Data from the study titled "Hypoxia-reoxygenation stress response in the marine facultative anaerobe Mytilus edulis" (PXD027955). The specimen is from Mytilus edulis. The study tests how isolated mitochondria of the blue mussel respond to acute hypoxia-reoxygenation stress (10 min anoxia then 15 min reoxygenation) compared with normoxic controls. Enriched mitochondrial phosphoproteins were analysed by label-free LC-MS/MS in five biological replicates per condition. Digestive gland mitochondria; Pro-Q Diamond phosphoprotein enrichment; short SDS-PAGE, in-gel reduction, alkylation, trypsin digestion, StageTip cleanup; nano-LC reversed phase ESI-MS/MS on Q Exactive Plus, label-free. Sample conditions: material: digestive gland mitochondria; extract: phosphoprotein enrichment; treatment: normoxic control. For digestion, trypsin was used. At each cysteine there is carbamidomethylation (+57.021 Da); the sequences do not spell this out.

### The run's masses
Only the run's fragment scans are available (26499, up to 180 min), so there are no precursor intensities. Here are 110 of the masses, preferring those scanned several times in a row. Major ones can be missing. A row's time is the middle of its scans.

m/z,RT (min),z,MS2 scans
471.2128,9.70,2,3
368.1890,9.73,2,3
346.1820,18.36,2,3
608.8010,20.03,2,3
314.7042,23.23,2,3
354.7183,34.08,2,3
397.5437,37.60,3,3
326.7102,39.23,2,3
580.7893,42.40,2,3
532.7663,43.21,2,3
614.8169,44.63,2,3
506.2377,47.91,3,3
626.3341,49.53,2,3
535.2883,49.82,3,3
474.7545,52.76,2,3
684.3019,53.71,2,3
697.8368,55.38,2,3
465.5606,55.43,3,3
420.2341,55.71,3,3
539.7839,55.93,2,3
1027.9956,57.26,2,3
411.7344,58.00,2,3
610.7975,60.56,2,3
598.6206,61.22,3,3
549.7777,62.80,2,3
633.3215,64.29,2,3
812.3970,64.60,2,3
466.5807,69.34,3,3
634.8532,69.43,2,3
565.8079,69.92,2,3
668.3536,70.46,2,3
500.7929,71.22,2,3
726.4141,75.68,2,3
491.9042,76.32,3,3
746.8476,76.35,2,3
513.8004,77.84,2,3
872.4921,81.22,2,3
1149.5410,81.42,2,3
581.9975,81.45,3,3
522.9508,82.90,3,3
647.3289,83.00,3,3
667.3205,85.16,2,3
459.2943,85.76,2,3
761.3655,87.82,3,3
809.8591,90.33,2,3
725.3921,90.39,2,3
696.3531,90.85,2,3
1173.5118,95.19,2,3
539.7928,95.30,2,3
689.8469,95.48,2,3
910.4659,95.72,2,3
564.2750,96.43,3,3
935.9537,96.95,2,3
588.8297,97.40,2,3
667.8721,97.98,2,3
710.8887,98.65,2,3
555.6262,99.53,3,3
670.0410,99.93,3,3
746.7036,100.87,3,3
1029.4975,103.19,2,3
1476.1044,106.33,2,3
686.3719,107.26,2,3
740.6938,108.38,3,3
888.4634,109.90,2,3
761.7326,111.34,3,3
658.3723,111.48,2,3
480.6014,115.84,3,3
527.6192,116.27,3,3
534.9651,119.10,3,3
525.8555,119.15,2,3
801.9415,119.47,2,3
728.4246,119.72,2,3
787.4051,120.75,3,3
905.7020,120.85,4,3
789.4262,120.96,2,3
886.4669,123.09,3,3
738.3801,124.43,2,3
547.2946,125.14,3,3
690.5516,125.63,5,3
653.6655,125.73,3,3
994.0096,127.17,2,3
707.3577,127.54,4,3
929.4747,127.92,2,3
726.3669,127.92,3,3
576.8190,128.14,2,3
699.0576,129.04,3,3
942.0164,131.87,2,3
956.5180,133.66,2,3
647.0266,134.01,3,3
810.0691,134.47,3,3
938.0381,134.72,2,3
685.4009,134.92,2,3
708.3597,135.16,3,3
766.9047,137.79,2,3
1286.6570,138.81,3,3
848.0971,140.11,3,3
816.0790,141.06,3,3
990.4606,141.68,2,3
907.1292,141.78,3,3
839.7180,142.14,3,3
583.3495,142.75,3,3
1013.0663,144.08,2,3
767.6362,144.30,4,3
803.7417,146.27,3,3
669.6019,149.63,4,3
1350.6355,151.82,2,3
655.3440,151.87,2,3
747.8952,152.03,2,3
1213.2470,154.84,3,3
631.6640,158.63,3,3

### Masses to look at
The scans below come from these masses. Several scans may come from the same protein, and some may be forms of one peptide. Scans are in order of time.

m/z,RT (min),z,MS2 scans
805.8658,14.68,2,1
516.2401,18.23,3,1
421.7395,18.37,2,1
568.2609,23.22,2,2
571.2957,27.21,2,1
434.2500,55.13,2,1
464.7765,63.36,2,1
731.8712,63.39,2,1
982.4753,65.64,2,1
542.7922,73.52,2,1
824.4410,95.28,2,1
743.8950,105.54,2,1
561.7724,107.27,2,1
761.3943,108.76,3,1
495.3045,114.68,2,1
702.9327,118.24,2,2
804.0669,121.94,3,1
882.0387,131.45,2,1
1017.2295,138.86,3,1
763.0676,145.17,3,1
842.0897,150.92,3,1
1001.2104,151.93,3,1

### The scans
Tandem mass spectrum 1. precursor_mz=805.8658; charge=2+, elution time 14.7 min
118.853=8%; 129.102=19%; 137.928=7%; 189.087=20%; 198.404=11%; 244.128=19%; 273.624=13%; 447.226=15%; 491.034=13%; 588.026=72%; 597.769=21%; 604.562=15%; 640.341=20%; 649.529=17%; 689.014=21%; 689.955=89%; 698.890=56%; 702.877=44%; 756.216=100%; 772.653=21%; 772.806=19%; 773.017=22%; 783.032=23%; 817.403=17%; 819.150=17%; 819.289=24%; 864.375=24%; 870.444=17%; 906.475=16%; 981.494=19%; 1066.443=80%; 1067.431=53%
Assignments:
447.23: y4
864.38: y8
1066.44: y10
597.77: y11^2
189.09: b2
First choice: TSIDKSDTSNDANSR
Confidence: 90%
Also possible: none close

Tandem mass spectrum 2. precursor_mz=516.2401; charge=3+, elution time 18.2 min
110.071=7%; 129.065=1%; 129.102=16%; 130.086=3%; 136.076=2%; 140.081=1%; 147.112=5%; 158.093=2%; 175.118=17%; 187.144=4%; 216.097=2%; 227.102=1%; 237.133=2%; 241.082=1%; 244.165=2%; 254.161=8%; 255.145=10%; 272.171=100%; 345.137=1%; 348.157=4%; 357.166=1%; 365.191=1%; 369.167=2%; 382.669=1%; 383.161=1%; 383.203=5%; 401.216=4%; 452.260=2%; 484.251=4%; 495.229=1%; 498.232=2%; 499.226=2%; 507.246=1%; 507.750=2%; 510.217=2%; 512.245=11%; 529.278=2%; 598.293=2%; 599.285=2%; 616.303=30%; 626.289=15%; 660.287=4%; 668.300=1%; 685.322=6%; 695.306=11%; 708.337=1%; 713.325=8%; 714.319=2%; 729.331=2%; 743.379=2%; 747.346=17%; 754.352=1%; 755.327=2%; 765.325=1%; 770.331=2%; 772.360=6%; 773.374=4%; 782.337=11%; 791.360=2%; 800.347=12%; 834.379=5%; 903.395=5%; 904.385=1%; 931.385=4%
Assignments:
175.12: y1
272.17: y2
401.22: y3
616.30: y5
747.35: y6
834.38: y7
254.16: b2
383.20: b3
512.25: b4
626.29: b5
713.33: b6
357.17: b6^2
800.35: b7
931.39: b8
158.09: y1-17
255.15: y2-17
498.23: y4-17
598.29: y5-18
599.29: y5-17
729.33: y6-18
903.40: y8-18
904.39: y8-17
237.13: b2-17
365.19: b3-18
695.31: b6-18
348.16: b6-18^2
782.34: b7-18
484.25: a4
685.32: a6
772.36: a7
216.10: internal TN
227.10: internal PE
345.14: internal TNE
First choice: RPEENSSMTNEPR
Confidence: 90%
Also possible: none close

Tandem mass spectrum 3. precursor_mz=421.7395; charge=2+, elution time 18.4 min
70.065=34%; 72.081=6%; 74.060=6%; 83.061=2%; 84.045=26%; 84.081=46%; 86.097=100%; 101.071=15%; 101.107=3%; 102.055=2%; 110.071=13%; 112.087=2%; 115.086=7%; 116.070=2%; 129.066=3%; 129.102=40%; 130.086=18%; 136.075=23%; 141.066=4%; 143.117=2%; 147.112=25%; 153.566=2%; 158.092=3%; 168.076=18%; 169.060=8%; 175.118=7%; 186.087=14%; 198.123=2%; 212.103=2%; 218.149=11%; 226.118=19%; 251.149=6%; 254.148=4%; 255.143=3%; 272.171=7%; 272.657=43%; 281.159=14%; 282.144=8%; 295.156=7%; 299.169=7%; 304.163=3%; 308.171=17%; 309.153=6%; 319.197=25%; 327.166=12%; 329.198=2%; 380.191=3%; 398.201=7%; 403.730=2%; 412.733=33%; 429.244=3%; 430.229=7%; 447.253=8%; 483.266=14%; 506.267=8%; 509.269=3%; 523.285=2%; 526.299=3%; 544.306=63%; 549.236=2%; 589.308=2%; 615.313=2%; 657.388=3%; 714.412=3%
Assignments:
147.11: y1
218.15: y2
319.20: y3
447.25: y4
544.31: y5
272.66: y5^2
657.39: y6
329.20: y6^2
714.41: y7
186.09: b2
299.17: b3
129.10: y1-18
130.09: y1-17
429.24: y4-18
430.23: y4-17
526.30: y5-18
168.08: b2-18
169.06: b2-17
281.16: b3-18
282.14: b3-17
506.27: b5-18
101.07: a1
158.09: a2
412.73: prec-18^2
198.12: internal PQ-28
226.12: internal PQ
309.15: internal PQT-18
327.17: internal PQT
398.20: internal PQTA
70.07: P immonium
74.06: T immonium
84.05: Q-17 immonium
84.08: K-17 immonium
86.10: L/I immonium
101.11: K immonium
First choice: QGLPQTAK
Confidence: 99%
Also possible: none close

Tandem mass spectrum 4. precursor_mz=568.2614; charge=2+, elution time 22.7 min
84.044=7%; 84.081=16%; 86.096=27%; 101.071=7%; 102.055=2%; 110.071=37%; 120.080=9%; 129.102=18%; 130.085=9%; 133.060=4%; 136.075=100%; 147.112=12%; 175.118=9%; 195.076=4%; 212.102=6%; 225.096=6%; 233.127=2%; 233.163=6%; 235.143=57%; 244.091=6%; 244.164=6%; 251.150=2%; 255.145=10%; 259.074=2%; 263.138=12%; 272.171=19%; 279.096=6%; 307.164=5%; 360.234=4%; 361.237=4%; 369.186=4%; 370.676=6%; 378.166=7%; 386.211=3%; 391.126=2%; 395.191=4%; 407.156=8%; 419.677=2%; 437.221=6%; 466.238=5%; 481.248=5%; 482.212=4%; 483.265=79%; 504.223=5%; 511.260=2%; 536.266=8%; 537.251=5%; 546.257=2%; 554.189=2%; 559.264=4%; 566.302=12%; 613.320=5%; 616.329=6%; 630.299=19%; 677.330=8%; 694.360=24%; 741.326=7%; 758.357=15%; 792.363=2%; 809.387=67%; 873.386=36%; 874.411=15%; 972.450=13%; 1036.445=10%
Assignments:
175.12: y1
272.17: y2
386.21: y3
483.27: y4
630.30: y5
758.36: y6
873.39: y7
1036.45: y8
263.14: b2
378.17: b3
255.15: y2-17
369.19: y3-17
466.24: y4-17
566.30: y5-64
694.36: y6-64
741.33: y6-17
809.39: y7-64
972.45: y8-64
235.14: a2
536.27: prec-64^2
212.10: internal PN
244.09: internal DQ
279.10: internal YD
391.13: internal DQM(+15.99)
407.16: internal YDQ
554.19: internal YDQM(+15.99)
84.04: Q-17 immonium
101.07: Q immonium
136.08: Y immonium
First choice: VYDQM(+15.99)PNPR
Confidence: 99%
Also possible: none close

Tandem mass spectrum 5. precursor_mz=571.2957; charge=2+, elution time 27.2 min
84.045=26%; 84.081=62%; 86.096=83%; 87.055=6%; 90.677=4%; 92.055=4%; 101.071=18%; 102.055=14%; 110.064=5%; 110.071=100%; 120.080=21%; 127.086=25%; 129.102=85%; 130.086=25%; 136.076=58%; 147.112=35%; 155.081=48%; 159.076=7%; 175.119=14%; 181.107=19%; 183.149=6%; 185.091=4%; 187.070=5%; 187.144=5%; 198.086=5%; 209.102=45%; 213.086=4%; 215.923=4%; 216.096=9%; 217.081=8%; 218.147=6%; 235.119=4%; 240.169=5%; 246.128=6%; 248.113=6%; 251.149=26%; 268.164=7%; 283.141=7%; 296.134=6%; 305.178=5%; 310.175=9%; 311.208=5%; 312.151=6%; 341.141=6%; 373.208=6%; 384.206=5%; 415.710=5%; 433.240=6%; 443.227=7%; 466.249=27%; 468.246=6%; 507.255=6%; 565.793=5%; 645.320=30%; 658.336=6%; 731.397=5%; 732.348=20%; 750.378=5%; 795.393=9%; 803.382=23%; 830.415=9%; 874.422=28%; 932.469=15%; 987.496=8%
Assignments:
147.11: y1
305.18: y3
433.24: y4
645.32: y6
732.35: y7
803.38: y8
874.42: y9
987.50: y10
155.08: b2
268.16: b3
129.10: y1-18
130.09: y1-17
127.09: a2
240.17: a3
341.14: internal PDQ
84.05: Q-17 immonium
84.08: K-17 immonium
86.10: L/I immonium
101.07: Q immonium
First choice: GPIAASPDQGTK
Confidence: 99%
Also possible: none close

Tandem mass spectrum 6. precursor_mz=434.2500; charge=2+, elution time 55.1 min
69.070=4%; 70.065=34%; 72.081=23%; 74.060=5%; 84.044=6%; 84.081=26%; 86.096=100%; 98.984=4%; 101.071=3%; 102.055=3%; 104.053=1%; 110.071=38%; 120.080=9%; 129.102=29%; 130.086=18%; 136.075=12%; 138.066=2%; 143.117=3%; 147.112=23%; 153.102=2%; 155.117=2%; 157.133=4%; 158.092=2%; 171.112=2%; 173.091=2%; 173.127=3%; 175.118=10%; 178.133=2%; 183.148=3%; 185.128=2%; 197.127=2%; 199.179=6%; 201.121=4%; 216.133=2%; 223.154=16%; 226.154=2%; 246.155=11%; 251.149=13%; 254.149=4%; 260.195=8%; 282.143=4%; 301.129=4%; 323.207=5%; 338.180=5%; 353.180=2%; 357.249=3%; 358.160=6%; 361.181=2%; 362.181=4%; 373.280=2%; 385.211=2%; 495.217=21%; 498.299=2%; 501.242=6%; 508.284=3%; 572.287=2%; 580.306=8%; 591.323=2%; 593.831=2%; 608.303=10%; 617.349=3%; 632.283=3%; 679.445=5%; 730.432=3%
Assignments:
147.11: y1
260.20: y2
373.28: y3
617.35: y5
730.43: y6
251.15: b2
495.22: b4
608.30: b5
129.10: y1-18
130.09: y1-17
362.18: b3-18
223.15: a2
580.31: a5
358.16: internal IED
84.04: E-18 immonium
84.08: K-17 immonium
86.10: L/I immonium
102.06: E immonium
110.07: H immonium
First choice: HIEDILK
Confidence: 95%
Also possible: none close

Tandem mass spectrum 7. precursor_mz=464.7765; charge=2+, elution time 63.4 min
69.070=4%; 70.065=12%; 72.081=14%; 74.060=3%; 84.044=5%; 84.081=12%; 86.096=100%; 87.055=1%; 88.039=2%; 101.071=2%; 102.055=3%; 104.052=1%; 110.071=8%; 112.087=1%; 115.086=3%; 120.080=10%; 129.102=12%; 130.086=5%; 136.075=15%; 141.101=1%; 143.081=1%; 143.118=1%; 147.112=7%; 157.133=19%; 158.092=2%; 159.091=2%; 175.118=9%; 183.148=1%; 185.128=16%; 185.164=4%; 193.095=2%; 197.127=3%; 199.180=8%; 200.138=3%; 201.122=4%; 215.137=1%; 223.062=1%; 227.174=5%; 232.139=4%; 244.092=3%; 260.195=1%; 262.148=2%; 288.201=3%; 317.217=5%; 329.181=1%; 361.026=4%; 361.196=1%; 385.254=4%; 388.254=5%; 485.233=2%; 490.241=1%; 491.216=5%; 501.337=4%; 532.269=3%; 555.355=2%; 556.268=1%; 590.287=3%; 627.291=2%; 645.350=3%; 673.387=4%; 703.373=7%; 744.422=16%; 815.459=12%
Assignments:
147.11: y1
260.20: y2
317.22: y3
388.25: y4
501.34: y5
673.39: y7
744.42: y8
815.46: y9
185.13: b2
129.10: y1-18
130.09: y1-17
157.13: a2
115.09: internal AA-28
143.08: internal AA
244.09: internal AGD
84.08: K-17 immonium
86.10: L/I immonium
88.04: D immonium
First choice: IAAGDIAGIK
Confidence: 99%
Also possible: none close

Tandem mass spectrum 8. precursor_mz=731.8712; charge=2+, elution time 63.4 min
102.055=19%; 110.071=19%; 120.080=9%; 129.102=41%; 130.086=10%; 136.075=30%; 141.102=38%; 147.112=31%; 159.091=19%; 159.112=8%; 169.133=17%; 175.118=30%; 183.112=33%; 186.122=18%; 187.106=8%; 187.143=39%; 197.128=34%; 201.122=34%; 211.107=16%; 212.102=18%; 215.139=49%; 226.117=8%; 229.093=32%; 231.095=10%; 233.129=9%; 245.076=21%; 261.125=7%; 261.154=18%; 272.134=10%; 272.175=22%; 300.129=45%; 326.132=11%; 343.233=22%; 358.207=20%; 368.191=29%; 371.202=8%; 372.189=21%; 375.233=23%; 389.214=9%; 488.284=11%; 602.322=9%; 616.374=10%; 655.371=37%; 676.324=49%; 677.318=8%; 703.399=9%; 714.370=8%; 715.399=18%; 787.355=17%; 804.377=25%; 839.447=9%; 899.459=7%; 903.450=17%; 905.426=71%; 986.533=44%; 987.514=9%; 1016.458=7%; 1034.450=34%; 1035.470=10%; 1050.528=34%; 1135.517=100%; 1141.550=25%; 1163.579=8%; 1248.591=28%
Assignments:
175.12: y1
375.23: y3
676.32: y6
804.38: y7
905.43: y8
1135.52: y10
1248.59: y11
215.14: b2
358.21: y3-17
787.36: y7-17
1016.46: y9-18
197.13: b2-18
187.14: a2
102.06: E immonium
First choice: LTITETQGEDISR
Confidence: 99%
Also possible: none close

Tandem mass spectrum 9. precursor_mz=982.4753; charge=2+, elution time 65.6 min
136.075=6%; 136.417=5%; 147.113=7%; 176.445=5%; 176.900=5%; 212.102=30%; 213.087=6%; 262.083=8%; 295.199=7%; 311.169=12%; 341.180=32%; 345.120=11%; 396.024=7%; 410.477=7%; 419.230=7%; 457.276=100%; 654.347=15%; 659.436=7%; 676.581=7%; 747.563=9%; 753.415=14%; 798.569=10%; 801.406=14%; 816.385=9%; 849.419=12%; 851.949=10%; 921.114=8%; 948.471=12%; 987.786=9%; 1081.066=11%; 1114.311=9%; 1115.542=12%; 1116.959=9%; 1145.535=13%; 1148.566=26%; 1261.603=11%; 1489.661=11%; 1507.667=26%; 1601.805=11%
Assignments:
147.11: y1
457.28: y4
849.42: y7
948.47: y8
1148.57: y10
1601.81: y14
801.41: y14^2
851.95: y15^2
262.08: b2
816.39: b7
1115.54: b10
1507.67: b13
345.12: b3-18
1489.66: b13-18
212.10: internal PN
213.09: internal PD
311.17: internal PNV
341.18: internal PDK
654.35: internal PDKLEA
136.08: Y immonium
First choice: CTTPDKLEAVYNDPNVK
Confidence: 90%
Also possible: none close

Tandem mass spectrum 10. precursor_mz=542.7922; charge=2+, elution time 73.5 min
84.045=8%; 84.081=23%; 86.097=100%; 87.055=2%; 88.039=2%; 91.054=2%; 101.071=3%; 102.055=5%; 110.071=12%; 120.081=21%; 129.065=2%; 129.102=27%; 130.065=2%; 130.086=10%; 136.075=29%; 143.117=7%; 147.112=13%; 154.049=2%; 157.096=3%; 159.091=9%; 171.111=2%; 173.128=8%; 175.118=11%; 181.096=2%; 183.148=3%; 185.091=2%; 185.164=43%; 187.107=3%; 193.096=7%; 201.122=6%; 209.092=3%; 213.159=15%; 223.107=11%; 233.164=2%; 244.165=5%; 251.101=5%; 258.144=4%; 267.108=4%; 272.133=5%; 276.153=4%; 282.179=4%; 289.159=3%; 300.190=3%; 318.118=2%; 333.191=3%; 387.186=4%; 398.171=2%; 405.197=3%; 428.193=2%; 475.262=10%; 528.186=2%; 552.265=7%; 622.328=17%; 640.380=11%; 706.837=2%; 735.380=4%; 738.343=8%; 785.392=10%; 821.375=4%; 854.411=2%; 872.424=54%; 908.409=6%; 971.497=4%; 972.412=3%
Assignments:
175.12: y1
289.16: y2
475.26: y4
622.33: y5
785.39: y6
872.42: y7
971.50: y8
213.16: b2
300.19: b3
272.13: y2-17
854.41: y7-18
282.18: b3-18
185.16: a2
187.11: internal VS
223.11: internal SY-28
251.10: internal SY
398.17: internal SYF
86.10: L/I immonium
87.06: N immonium
120.08: F immonium
136.08: Y immonium
First choice: LVSYFSVNR
Confidence: 99%
Also possible: none close

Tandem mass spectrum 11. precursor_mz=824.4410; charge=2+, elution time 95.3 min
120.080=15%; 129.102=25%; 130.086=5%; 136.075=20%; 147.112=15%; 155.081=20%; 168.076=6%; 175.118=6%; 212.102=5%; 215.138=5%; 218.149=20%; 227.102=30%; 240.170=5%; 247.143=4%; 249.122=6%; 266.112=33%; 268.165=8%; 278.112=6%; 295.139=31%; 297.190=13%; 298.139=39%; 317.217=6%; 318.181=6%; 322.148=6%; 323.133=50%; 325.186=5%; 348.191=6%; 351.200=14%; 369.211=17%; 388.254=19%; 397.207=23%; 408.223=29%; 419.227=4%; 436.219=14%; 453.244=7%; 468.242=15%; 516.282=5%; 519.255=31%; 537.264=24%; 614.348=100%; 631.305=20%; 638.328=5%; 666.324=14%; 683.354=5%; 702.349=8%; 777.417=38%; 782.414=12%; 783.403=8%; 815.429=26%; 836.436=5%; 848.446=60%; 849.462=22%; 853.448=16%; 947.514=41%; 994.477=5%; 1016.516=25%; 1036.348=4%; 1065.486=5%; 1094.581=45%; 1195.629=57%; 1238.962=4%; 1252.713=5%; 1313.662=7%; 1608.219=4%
Assignments:
147.11: y1
218.15: y2
317.22: y3
388.25: y4
614.35: y6
777.42: y7
848.45: y8
947.51: y9
1094.58: y10
1195.63: y11
453.24: b5
129.10: y1-18
130.09: y1-17
168.08: b2-18
266.11: b3-17
322.15: b4-18
323.13: b4-17
436.22: b5-17
537.26: b6-17
683.35: b7-18
782.41: b8-18
783.40: b8-17
853.45: b9-18
1016.52: b10-18
815.43: prec-18^2
155.08: internal GP
212.10: internal GPG
215.14: internal LT
227.10: internal PE
247.14: internal FV
249.12: internal TF
268.17: internal PGL
298.14: internal PEA
318.18: internal FVA
325.19: internal GPGL
348.19: internal TFV
369.21: internal PGLT
397.21: internal PEAV
419.23: internal GLTF
468.24: internal PEAVA
516.28: internal PGLTF
120.08: F immonium
136.08: Y immonium
First choice: QGPGLTFVAYPEAVAK
Confidence: 99%
Also possible: none close

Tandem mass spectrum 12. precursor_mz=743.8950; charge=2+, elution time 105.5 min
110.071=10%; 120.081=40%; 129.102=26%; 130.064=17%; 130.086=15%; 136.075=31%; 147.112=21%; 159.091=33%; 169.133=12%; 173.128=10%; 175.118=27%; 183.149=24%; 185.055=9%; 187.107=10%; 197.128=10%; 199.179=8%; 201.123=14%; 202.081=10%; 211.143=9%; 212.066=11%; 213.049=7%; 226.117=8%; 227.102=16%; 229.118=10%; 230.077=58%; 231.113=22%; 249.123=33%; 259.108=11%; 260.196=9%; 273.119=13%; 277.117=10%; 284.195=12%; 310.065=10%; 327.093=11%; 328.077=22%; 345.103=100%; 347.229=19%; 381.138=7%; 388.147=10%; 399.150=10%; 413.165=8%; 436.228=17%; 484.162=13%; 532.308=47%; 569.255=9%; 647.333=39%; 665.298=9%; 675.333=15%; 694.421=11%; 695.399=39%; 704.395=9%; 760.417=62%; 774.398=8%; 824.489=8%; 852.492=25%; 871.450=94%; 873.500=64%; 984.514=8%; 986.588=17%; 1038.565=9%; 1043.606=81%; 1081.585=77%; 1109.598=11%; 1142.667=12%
Assignments:
147.11: y1
260.20: y2
347.23: y3
532.31: y5
647.33: y6
760.42: y7
873.50: y8
986.59: y9
1043.61: y10
1142.67: y11
230.08: b2
345.10: b3
129.10: y1-18
130.09: y1-17
212.07: b2-18
213.05: b2-17
327.09: b3-18
328.08: b3-17
484.16: b5-17
202.08: a2
173.13: internal SL-28
201.12: internal SL
229.12: internal ID
273.12: internal GQS
284.20: internal GLI
388.15: internal DGQS
First choice: DNDVGLIIDGQSLK
Confidence: 90%
Also possible: none close

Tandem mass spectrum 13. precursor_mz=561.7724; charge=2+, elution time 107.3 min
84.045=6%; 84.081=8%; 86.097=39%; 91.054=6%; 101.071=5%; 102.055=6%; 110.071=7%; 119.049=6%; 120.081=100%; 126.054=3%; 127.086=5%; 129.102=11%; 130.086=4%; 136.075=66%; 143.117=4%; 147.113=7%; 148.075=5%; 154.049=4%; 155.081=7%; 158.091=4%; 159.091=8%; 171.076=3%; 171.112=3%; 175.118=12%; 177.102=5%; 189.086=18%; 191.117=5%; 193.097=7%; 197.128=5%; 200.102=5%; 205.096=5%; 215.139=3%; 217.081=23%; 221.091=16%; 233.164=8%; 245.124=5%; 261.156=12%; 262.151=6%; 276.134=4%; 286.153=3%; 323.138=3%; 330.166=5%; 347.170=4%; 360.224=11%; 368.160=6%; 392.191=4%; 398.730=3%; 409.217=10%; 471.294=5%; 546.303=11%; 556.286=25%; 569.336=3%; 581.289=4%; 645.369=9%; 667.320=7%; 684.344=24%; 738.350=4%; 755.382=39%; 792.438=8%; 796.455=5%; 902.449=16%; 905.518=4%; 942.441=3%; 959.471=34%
Assignments:
175.12: y1
262.15: y2
409.22: y3
556.29: y4
684.34: y5
755.38: y6
902.45: y7
959.47: y8
221.09: b2
368.16: b3
158.09: y1-17
245.12: y2-17
392.19: y3-17
667.32: y5-17
738.35: y6-17
942.44: y8-17
193.10: a2
177.10: internal GF-28
200.10: internal AQ
205.10: internal GF
276.13: internal QF
347.17: internal FAQ
84.05: Q-17 immonium
101.07: Q immonium
120.08: F immonium
136.08: Y immonium
First choice: YGFAQFFSR
Confidence: 99%
Also possible: none close

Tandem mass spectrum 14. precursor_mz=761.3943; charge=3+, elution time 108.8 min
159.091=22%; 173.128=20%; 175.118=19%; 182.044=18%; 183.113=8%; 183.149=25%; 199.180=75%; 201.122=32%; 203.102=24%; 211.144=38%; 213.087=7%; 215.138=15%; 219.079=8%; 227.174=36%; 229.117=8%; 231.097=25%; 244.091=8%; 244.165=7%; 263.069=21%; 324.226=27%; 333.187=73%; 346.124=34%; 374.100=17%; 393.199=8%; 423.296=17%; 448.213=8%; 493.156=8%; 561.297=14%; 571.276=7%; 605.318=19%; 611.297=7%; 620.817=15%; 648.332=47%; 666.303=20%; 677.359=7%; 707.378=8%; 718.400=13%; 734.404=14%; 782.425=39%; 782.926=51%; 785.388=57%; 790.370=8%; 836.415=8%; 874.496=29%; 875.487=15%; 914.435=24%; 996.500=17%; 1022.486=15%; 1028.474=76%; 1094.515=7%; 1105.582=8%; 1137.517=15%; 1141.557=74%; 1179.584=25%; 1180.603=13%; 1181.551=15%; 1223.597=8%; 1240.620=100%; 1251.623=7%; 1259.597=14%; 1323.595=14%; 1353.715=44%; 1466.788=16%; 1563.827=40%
Assignments:
175.12: y1
333.19: y3
448.21: y4
561.30: y5
648.33: y6
785.39: y7
393.20: y7^2
914.44: y8
1028.47: y9
1141.56: y10
571.28: y10^2
1240.62: y11
620.82: y11^2
1353.72: y12
677.36: y12^2
1466.79: y13
1563.83: y14
782.43: y14^2
227.17: b2
1223.60: y11-17
199.18: a2
173.13: internal SL-28
183.11: internal SL-18
183.15: internal PL-28
201.12: internal SL
203.10: internal TE-28
211.14: internal PL
213.09: internal TE-18
215.14: internal LT
229.12: internal LD
231.10: internal TE
244.09: internal NE
263.07: internal DM(+15.99)
324.23: internal PLI
346.12: internal TED
423.30: internal PLIV
493.16: internal TEDM(+15.99)
782.93: y14^2+i
First choice: LLTEDM(+15.99)PLIVINEHSLDGTR
Confidence: 99%
Also possible: none close

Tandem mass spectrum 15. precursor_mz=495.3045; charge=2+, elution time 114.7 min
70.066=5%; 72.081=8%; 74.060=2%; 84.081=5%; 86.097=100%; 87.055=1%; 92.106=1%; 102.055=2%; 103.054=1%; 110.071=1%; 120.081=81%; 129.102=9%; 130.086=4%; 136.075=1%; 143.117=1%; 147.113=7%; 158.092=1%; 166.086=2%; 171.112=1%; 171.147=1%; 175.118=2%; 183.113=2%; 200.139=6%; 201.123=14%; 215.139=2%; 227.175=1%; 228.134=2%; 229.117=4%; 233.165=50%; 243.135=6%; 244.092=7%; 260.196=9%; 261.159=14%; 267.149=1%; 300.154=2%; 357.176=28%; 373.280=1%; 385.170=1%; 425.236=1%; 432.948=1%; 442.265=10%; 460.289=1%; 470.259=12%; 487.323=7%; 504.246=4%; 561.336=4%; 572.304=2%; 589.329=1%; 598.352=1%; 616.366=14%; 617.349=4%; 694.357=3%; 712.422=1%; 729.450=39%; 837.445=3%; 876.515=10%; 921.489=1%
Assignments:
147.11: y1
260.20: y2
373.28: y3
487.32: y4
616.37: y5
729.45: y6
876.52: y7
261.16: b2
129.10: y1-18
130.09: y1-17
598.35: y5-18
712.42: y6-17
233.17: a2
200.14: internal NI-28
215.14: internal LE-28
227.18: internal IL
228.13: internal NI
243.14: internal LE
244.09: internal EN
357.18: internal LEN
470.26: internal LENI
504.25: internal FLEN
84.08: K-17 immonium
86.10: L/I immonium
87.06: N immonium
102.06: E immonium
120.08: F immonium
First choice: LFLENILK
Confidence: 99%
Also possible: none close

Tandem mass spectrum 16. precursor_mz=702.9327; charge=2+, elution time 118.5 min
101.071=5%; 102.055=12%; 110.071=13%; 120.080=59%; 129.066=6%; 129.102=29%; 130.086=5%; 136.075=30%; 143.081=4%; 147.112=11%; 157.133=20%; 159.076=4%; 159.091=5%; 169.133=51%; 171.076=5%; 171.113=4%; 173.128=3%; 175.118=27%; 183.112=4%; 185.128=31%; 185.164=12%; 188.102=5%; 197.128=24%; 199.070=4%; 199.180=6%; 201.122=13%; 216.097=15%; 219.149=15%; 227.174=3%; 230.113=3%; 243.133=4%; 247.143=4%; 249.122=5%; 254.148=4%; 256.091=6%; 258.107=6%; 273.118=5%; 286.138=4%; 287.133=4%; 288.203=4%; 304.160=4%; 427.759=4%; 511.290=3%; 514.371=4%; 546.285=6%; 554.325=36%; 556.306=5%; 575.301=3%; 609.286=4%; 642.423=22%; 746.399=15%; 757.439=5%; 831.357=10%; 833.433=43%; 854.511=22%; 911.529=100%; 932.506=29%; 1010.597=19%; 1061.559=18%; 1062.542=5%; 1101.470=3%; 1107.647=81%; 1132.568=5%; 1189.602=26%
Assignments:
175.12: y1
288.20: y2
514.37: y4
642.42: y5
854.51: y7
427.76: y7^2
911.53: y8
1010.60: y9
1107.65: y10
554.33: y10^2
185.13: b2
157.13: a2
254.15: internal PVG
101.07: Q immonium
First choice: LAIPVGPDQLLLR
Confidence: 99%
Also possible: none close

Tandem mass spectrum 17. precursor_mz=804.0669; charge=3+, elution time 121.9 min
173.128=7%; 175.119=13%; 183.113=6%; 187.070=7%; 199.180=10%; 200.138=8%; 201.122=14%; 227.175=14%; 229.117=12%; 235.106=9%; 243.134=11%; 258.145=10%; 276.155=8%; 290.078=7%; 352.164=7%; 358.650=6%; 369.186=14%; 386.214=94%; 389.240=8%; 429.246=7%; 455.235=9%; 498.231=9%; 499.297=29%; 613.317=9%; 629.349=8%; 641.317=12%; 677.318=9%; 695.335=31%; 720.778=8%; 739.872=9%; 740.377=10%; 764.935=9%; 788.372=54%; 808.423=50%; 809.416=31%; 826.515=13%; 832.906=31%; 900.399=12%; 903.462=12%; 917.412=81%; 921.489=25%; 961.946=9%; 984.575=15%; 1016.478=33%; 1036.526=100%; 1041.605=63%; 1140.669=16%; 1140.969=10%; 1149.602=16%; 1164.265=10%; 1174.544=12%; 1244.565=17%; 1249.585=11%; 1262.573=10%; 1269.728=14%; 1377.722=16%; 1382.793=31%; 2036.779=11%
Assignments:
175.12: y1
386.21: y3
499.30: y4
788.37: y6
917.41: y7
1016.48: y8
1174.54: y10
227.18: b2
695.34: b6
808.42: b7
921.49: b8
1036.53: b9
1149.60: b10
369.19: y3-17
1244.57: y11-17
677.32: b6-18
199.18: a2
173.13: internal LS-28
183.11: internal LS-18
201.12: internal LS
229.12: internal DL
243.13: internal EL
258.15: internal LSG
290.08: internal EC
First choice: LLTHDDLLDLSGTVECELPNR
Confidence: 99%
Also possible: none close

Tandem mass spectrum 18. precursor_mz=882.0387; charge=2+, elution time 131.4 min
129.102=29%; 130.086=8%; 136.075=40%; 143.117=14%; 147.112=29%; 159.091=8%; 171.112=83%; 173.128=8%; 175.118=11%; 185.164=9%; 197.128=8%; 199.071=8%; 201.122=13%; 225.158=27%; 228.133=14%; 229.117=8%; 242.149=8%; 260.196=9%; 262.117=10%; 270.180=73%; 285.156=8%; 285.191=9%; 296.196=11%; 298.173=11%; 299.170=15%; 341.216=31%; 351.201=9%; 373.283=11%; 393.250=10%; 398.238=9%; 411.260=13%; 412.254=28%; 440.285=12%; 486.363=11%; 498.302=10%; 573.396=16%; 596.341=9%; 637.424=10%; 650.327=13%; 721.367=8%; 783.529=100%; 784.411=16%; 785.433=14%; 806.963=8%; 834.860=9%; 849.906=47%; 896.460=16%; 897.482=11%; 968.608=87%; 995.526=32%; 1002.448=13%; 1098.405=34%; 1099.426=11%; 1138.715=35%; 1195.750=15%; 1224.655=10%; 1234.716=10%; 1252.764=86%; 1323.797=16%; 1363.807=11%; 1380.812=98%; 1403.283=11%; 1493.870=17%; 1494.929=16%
Assignments:
147.11: y1
260.20: y2
373.28: y3
486.36: y4
573.40: y5
783.53: y7
968.61: y9
1138.72: y11
1195.75: y12
1252.76: y13
1323.80: y14
1380.81: y15
171.11: b2
270.18: b3
440.29: b5
129.10: y1-18
130.09: y1-17
143.12: a2
173.13: internal LS-28
201.12: internal LS
228.13: internal GGI
242.15: internal LGA
285.16: internal GGGI
298.17: internal PLS
299.17: internal IGQ
341.22: internal AVLG
411.26: internal PLSL
637.42: internal PLSLLL
First choice: VAVLGAGGGIGQPLSLLLK
Confidence: 99%
Also possible: none close

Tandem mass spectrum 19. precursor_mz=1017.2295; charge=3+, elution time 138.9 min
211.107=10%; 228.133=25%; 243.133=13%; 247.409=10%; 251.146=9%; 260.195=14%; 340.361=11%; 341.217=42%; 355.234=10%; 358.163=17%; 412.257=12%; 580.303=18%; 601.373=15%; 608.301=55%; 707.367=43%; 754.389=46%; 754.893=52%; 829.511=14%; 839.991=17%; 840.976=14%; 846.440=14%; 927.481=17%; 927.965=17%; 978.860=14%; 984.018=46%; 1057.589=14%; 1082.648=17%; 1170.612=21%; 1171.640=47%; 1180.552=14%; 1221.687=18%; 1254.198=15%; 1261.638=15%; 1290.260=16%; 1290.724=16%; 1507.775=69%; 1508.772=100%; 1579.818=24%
Assignments: no ion series assigned
First choice: no reliable match

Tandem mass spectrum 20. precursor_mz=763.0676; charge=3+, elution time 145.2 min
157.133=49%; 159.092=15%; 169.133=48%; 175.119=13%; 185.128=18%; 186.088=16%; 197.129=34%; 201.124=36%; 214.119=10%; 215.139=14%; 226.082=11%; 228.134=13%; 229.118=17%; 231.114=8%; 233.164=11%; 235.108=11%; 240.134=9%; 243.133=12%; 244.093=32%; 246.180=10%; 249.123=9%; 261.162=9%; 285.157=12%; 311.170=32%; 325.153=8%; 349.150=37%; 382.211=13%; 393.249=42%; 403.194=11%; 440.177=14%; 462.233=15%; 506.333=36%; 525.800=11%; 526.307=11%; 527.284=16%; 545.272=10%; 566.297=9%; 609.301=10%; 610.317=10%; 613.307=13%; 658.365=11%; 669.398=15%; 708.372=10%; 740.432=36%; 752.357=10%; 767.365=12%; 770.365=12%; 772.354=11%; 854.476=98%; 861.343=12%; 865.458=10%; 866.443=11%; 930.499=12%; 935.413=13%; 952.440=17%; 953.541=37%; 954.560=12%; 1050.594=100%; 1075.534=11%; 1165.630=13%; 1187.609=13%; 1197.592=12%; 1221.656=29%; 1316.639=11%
Assignments:
246.18: y2
393.25: y3
197.13: y3^2
506.33: y4
669.40: y5
740.43: y6
854.48: y7
953.54: y8
1050.59: y9
525.80: y9^2
1221.66: y11
185.13: b2
527.28: b5
952.44: b8
772.35: b7-17
935.41: b8-17
157.13: a2
186.09: internal NA
214.12: internal NV
215.14: internal LE-28
226.08: internal EN-18
235.11: internal AY
243.13: internal LE
244.09: internal EN
285.16: internal LGN
311.17: internal NPV
349.15: internal NAY
382.21: internal LGNP
462.23: internal NAYL
545.27: internal PVNAY
First choice: ALENVDFYLGNPVNAYLFVK as its M+1 isotope
Confidence: 99%
Also possible: none close

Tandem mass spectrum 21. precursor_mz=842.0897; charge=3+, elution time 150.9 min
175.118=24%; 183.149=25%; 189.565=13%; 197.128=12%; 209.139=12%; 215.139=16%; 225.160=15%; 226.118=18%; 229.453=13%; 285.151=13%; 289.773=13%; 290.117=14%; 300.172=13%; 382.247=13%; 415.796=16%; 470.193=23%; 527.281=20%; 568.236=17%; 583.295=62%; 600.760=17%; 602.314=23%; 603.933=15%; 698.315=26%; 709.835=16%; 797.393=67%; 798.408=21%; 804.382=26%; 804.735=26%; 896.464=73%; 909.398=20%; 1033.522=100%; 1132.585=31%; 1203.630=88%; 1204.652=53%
Assignments:
175.12: y1
583.30: y4
698.32: y5
797.39: y6
896.46: y7
1033.52: y8
1132.59: y9
1203.63: y10
602.31: y10^2
183.15: a2
226.12: internal PQ
300.17: internal WI
First choice: LPPQEDLNDWIAVHVVDFFNR
Confidence: 90%
Also possible: none close

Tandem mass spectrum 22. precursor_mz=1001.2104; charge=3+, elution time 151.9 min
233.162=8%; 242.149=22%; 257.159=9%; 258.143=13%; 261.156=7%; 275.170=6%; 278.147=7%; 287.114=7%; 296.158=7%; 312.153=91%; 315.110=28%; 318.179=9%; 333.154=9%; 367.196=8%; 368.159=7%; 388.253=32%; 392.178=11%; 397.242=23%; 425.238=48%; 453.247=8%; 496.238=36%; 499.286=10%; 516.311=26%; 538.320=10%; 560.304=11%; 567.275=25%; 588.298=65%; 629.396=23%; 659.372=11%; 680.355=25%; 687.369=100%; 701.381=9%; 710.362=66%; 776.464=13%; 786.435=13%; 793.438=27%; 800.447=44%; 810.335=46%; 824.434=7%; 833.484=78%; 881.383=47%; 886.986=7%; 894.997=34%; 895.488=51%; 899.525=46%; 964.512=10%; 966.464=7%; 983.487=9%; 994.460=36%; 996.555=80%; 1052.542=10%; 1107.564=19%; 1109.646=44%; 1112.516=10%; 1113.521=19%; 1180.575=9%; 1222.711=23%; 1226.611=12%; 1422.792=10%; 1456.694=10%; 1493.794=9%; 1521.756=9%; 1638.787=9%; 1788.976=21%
Assignments:
275.17: y2
388.25: y3
516.31: y4
629.40: y5
776.46: y6
833.48: y7
996.56: y8
1109.65: y9
1222.71: y10
1422.79: y12
1788.98: y16
895.00: y16^2
800.45: b7
899.53: b8
257.16: y2-18
258.14: y2-17
499.29: y4-17
278.15: internal PPT-18
296.16: internal PPT
312.15: internal PVD
315.11: internal PGC
318.18: internal GFL
367.20: internal PPTA
368.16: internal YGF
392.18: internal DIY
425.24: internal PVDI
496.24: internal PPTAE
567.28: internal PPTAEA
588.30: internal PVDIY
687.37: internal PVDIYV
First choice: IVPVDIYVPGCPPTAEALLYGFLQLQK
Confidence: 95%
Also possible: none close

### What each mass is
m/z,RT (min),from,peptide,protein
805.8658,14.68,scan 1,TSIDKSDTSNDANSR,DNAI1 (A0A8S3UJ48)
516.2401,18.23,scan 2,RPEENSSMTNEPR,SERBP1 (A0A8S3VMA5)
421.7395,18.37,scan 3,QGLPQTAK,Phospholipid-transporting ATPase (A0A8S3QKG6)
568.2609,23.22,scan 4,VYDQM(+15.99)PNPR,NDUFS7 (A0A8S3PWV8)
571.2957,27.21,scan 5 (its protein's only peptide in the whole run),GPIAASPDQGTK,type I protein arginine methyltransferase (A0A8S3VFJ0) (rests on one peptide)
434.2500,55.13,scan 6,HIEDILK,procollagen-proline 4-dioxygenase (A0A8S3S615)
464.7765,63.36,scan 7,IAAGDIAGIK,procollagen-proline 4-dioxygenase (A0A8S3S615)
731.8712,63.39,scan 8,LTITETQGEDISR,DNAI1 (A0A8S3UJ48)
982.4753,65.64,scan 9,CTTPDKLEAVYNDPNVK,IolG (A0A8S3V0P9)
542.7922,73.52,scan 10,LVSYFSVNR,O-acyltransferase (A0A8S3RTR6)
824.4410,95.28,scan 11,QGPGLTFVAYPEAVAK,a variant or close relative of Uncharacterized protein (A0A8S3TE52)
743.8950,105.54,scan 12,DNDVGLIIDGQSLK,Phospholipid-transporting ATPase (A0A8S3QKG6)
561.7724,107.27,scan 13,YGFAQFFSR,MOB kinase activator 3B (A0A8S3TBP0)
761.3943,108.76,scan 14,LLTEDM(+15.99)PLIVINEHSLDGTR,Phospholipid-transporting ATPase (A0A8S3QKG6)
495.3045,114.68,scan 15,LFLENILK,O-acyltransferase (A0A8S3RTR6)
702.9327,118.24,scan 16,LAIPVGPDQLLLR,Phospholipid-transporting ATPase (A0A8S3QKG6)
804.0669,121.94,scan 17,LLTHDDLLDLSGTVECELPNR,Phospholipid-transporting ATPase (A0A8S3QKG6)
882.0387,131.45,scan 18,VAVLGAGGGIGQPLSLLLK,Malate dehydrogenase (A0A8S3V8F3)
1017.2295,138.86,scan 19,not assigned,-
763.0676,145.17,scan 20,ALENVDFYLGNPVNAYLFVK as its M+1 isotope,procollagen-proline 4-dioxygenase (A0A8S3S615)
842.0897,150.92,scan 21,LPPQEDLNDWIAVHVVDFFNR,MOB kinase activator 3B (A0A8S3TBP0)
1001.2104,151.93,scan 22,IVPVDIYVPGCPPTAEALLYGFLQLQK,NDUFS7 (A0A8S3PWV8)

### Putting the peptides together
- Scans 1 and 8: 2 peptides of DNAI1 (MEDL_55957, A0A8S3UJ48). These scans cover residues 278-290 and 584-598 of its 731 residues.
- Scans 3, 12, 14, 16 and 17: 5 peptides of Phospholipid-transporting ATPase (MEDL_10727, A0A8S3QKG6). These scans cover residues 201-229, 244-256, 692-711 and 728-741 of its 1163 residues.
- Scans 4 and 22: 2 peptides of NDUFS7 (MEDL_3861, A0A8S3PWV8). These scans cover residues 212-220 and 248-274 of its 289 residues.
- Scans 6, 7 and 20: 3 peptides of procollagen-proline 4-dioxygenase (MEDL_30226, A0A8S3S615). These scans cover residues 70-89, 98-104 and 149-158 of its 586 residues.
- Scans 10 and 15: 2 peptides of O-acyltransferase (MEDL_22412, A0A8S3RTR6). These scans cover residues 148-155 and 252-260 of its 542 residues.
- Scans 13 and 21: 2 peptides of MOB kinase activator 3B (MEDL_39589, A0A8S3TBP0). These scans cover residues 5-13 and 54-74 of its 222 residues.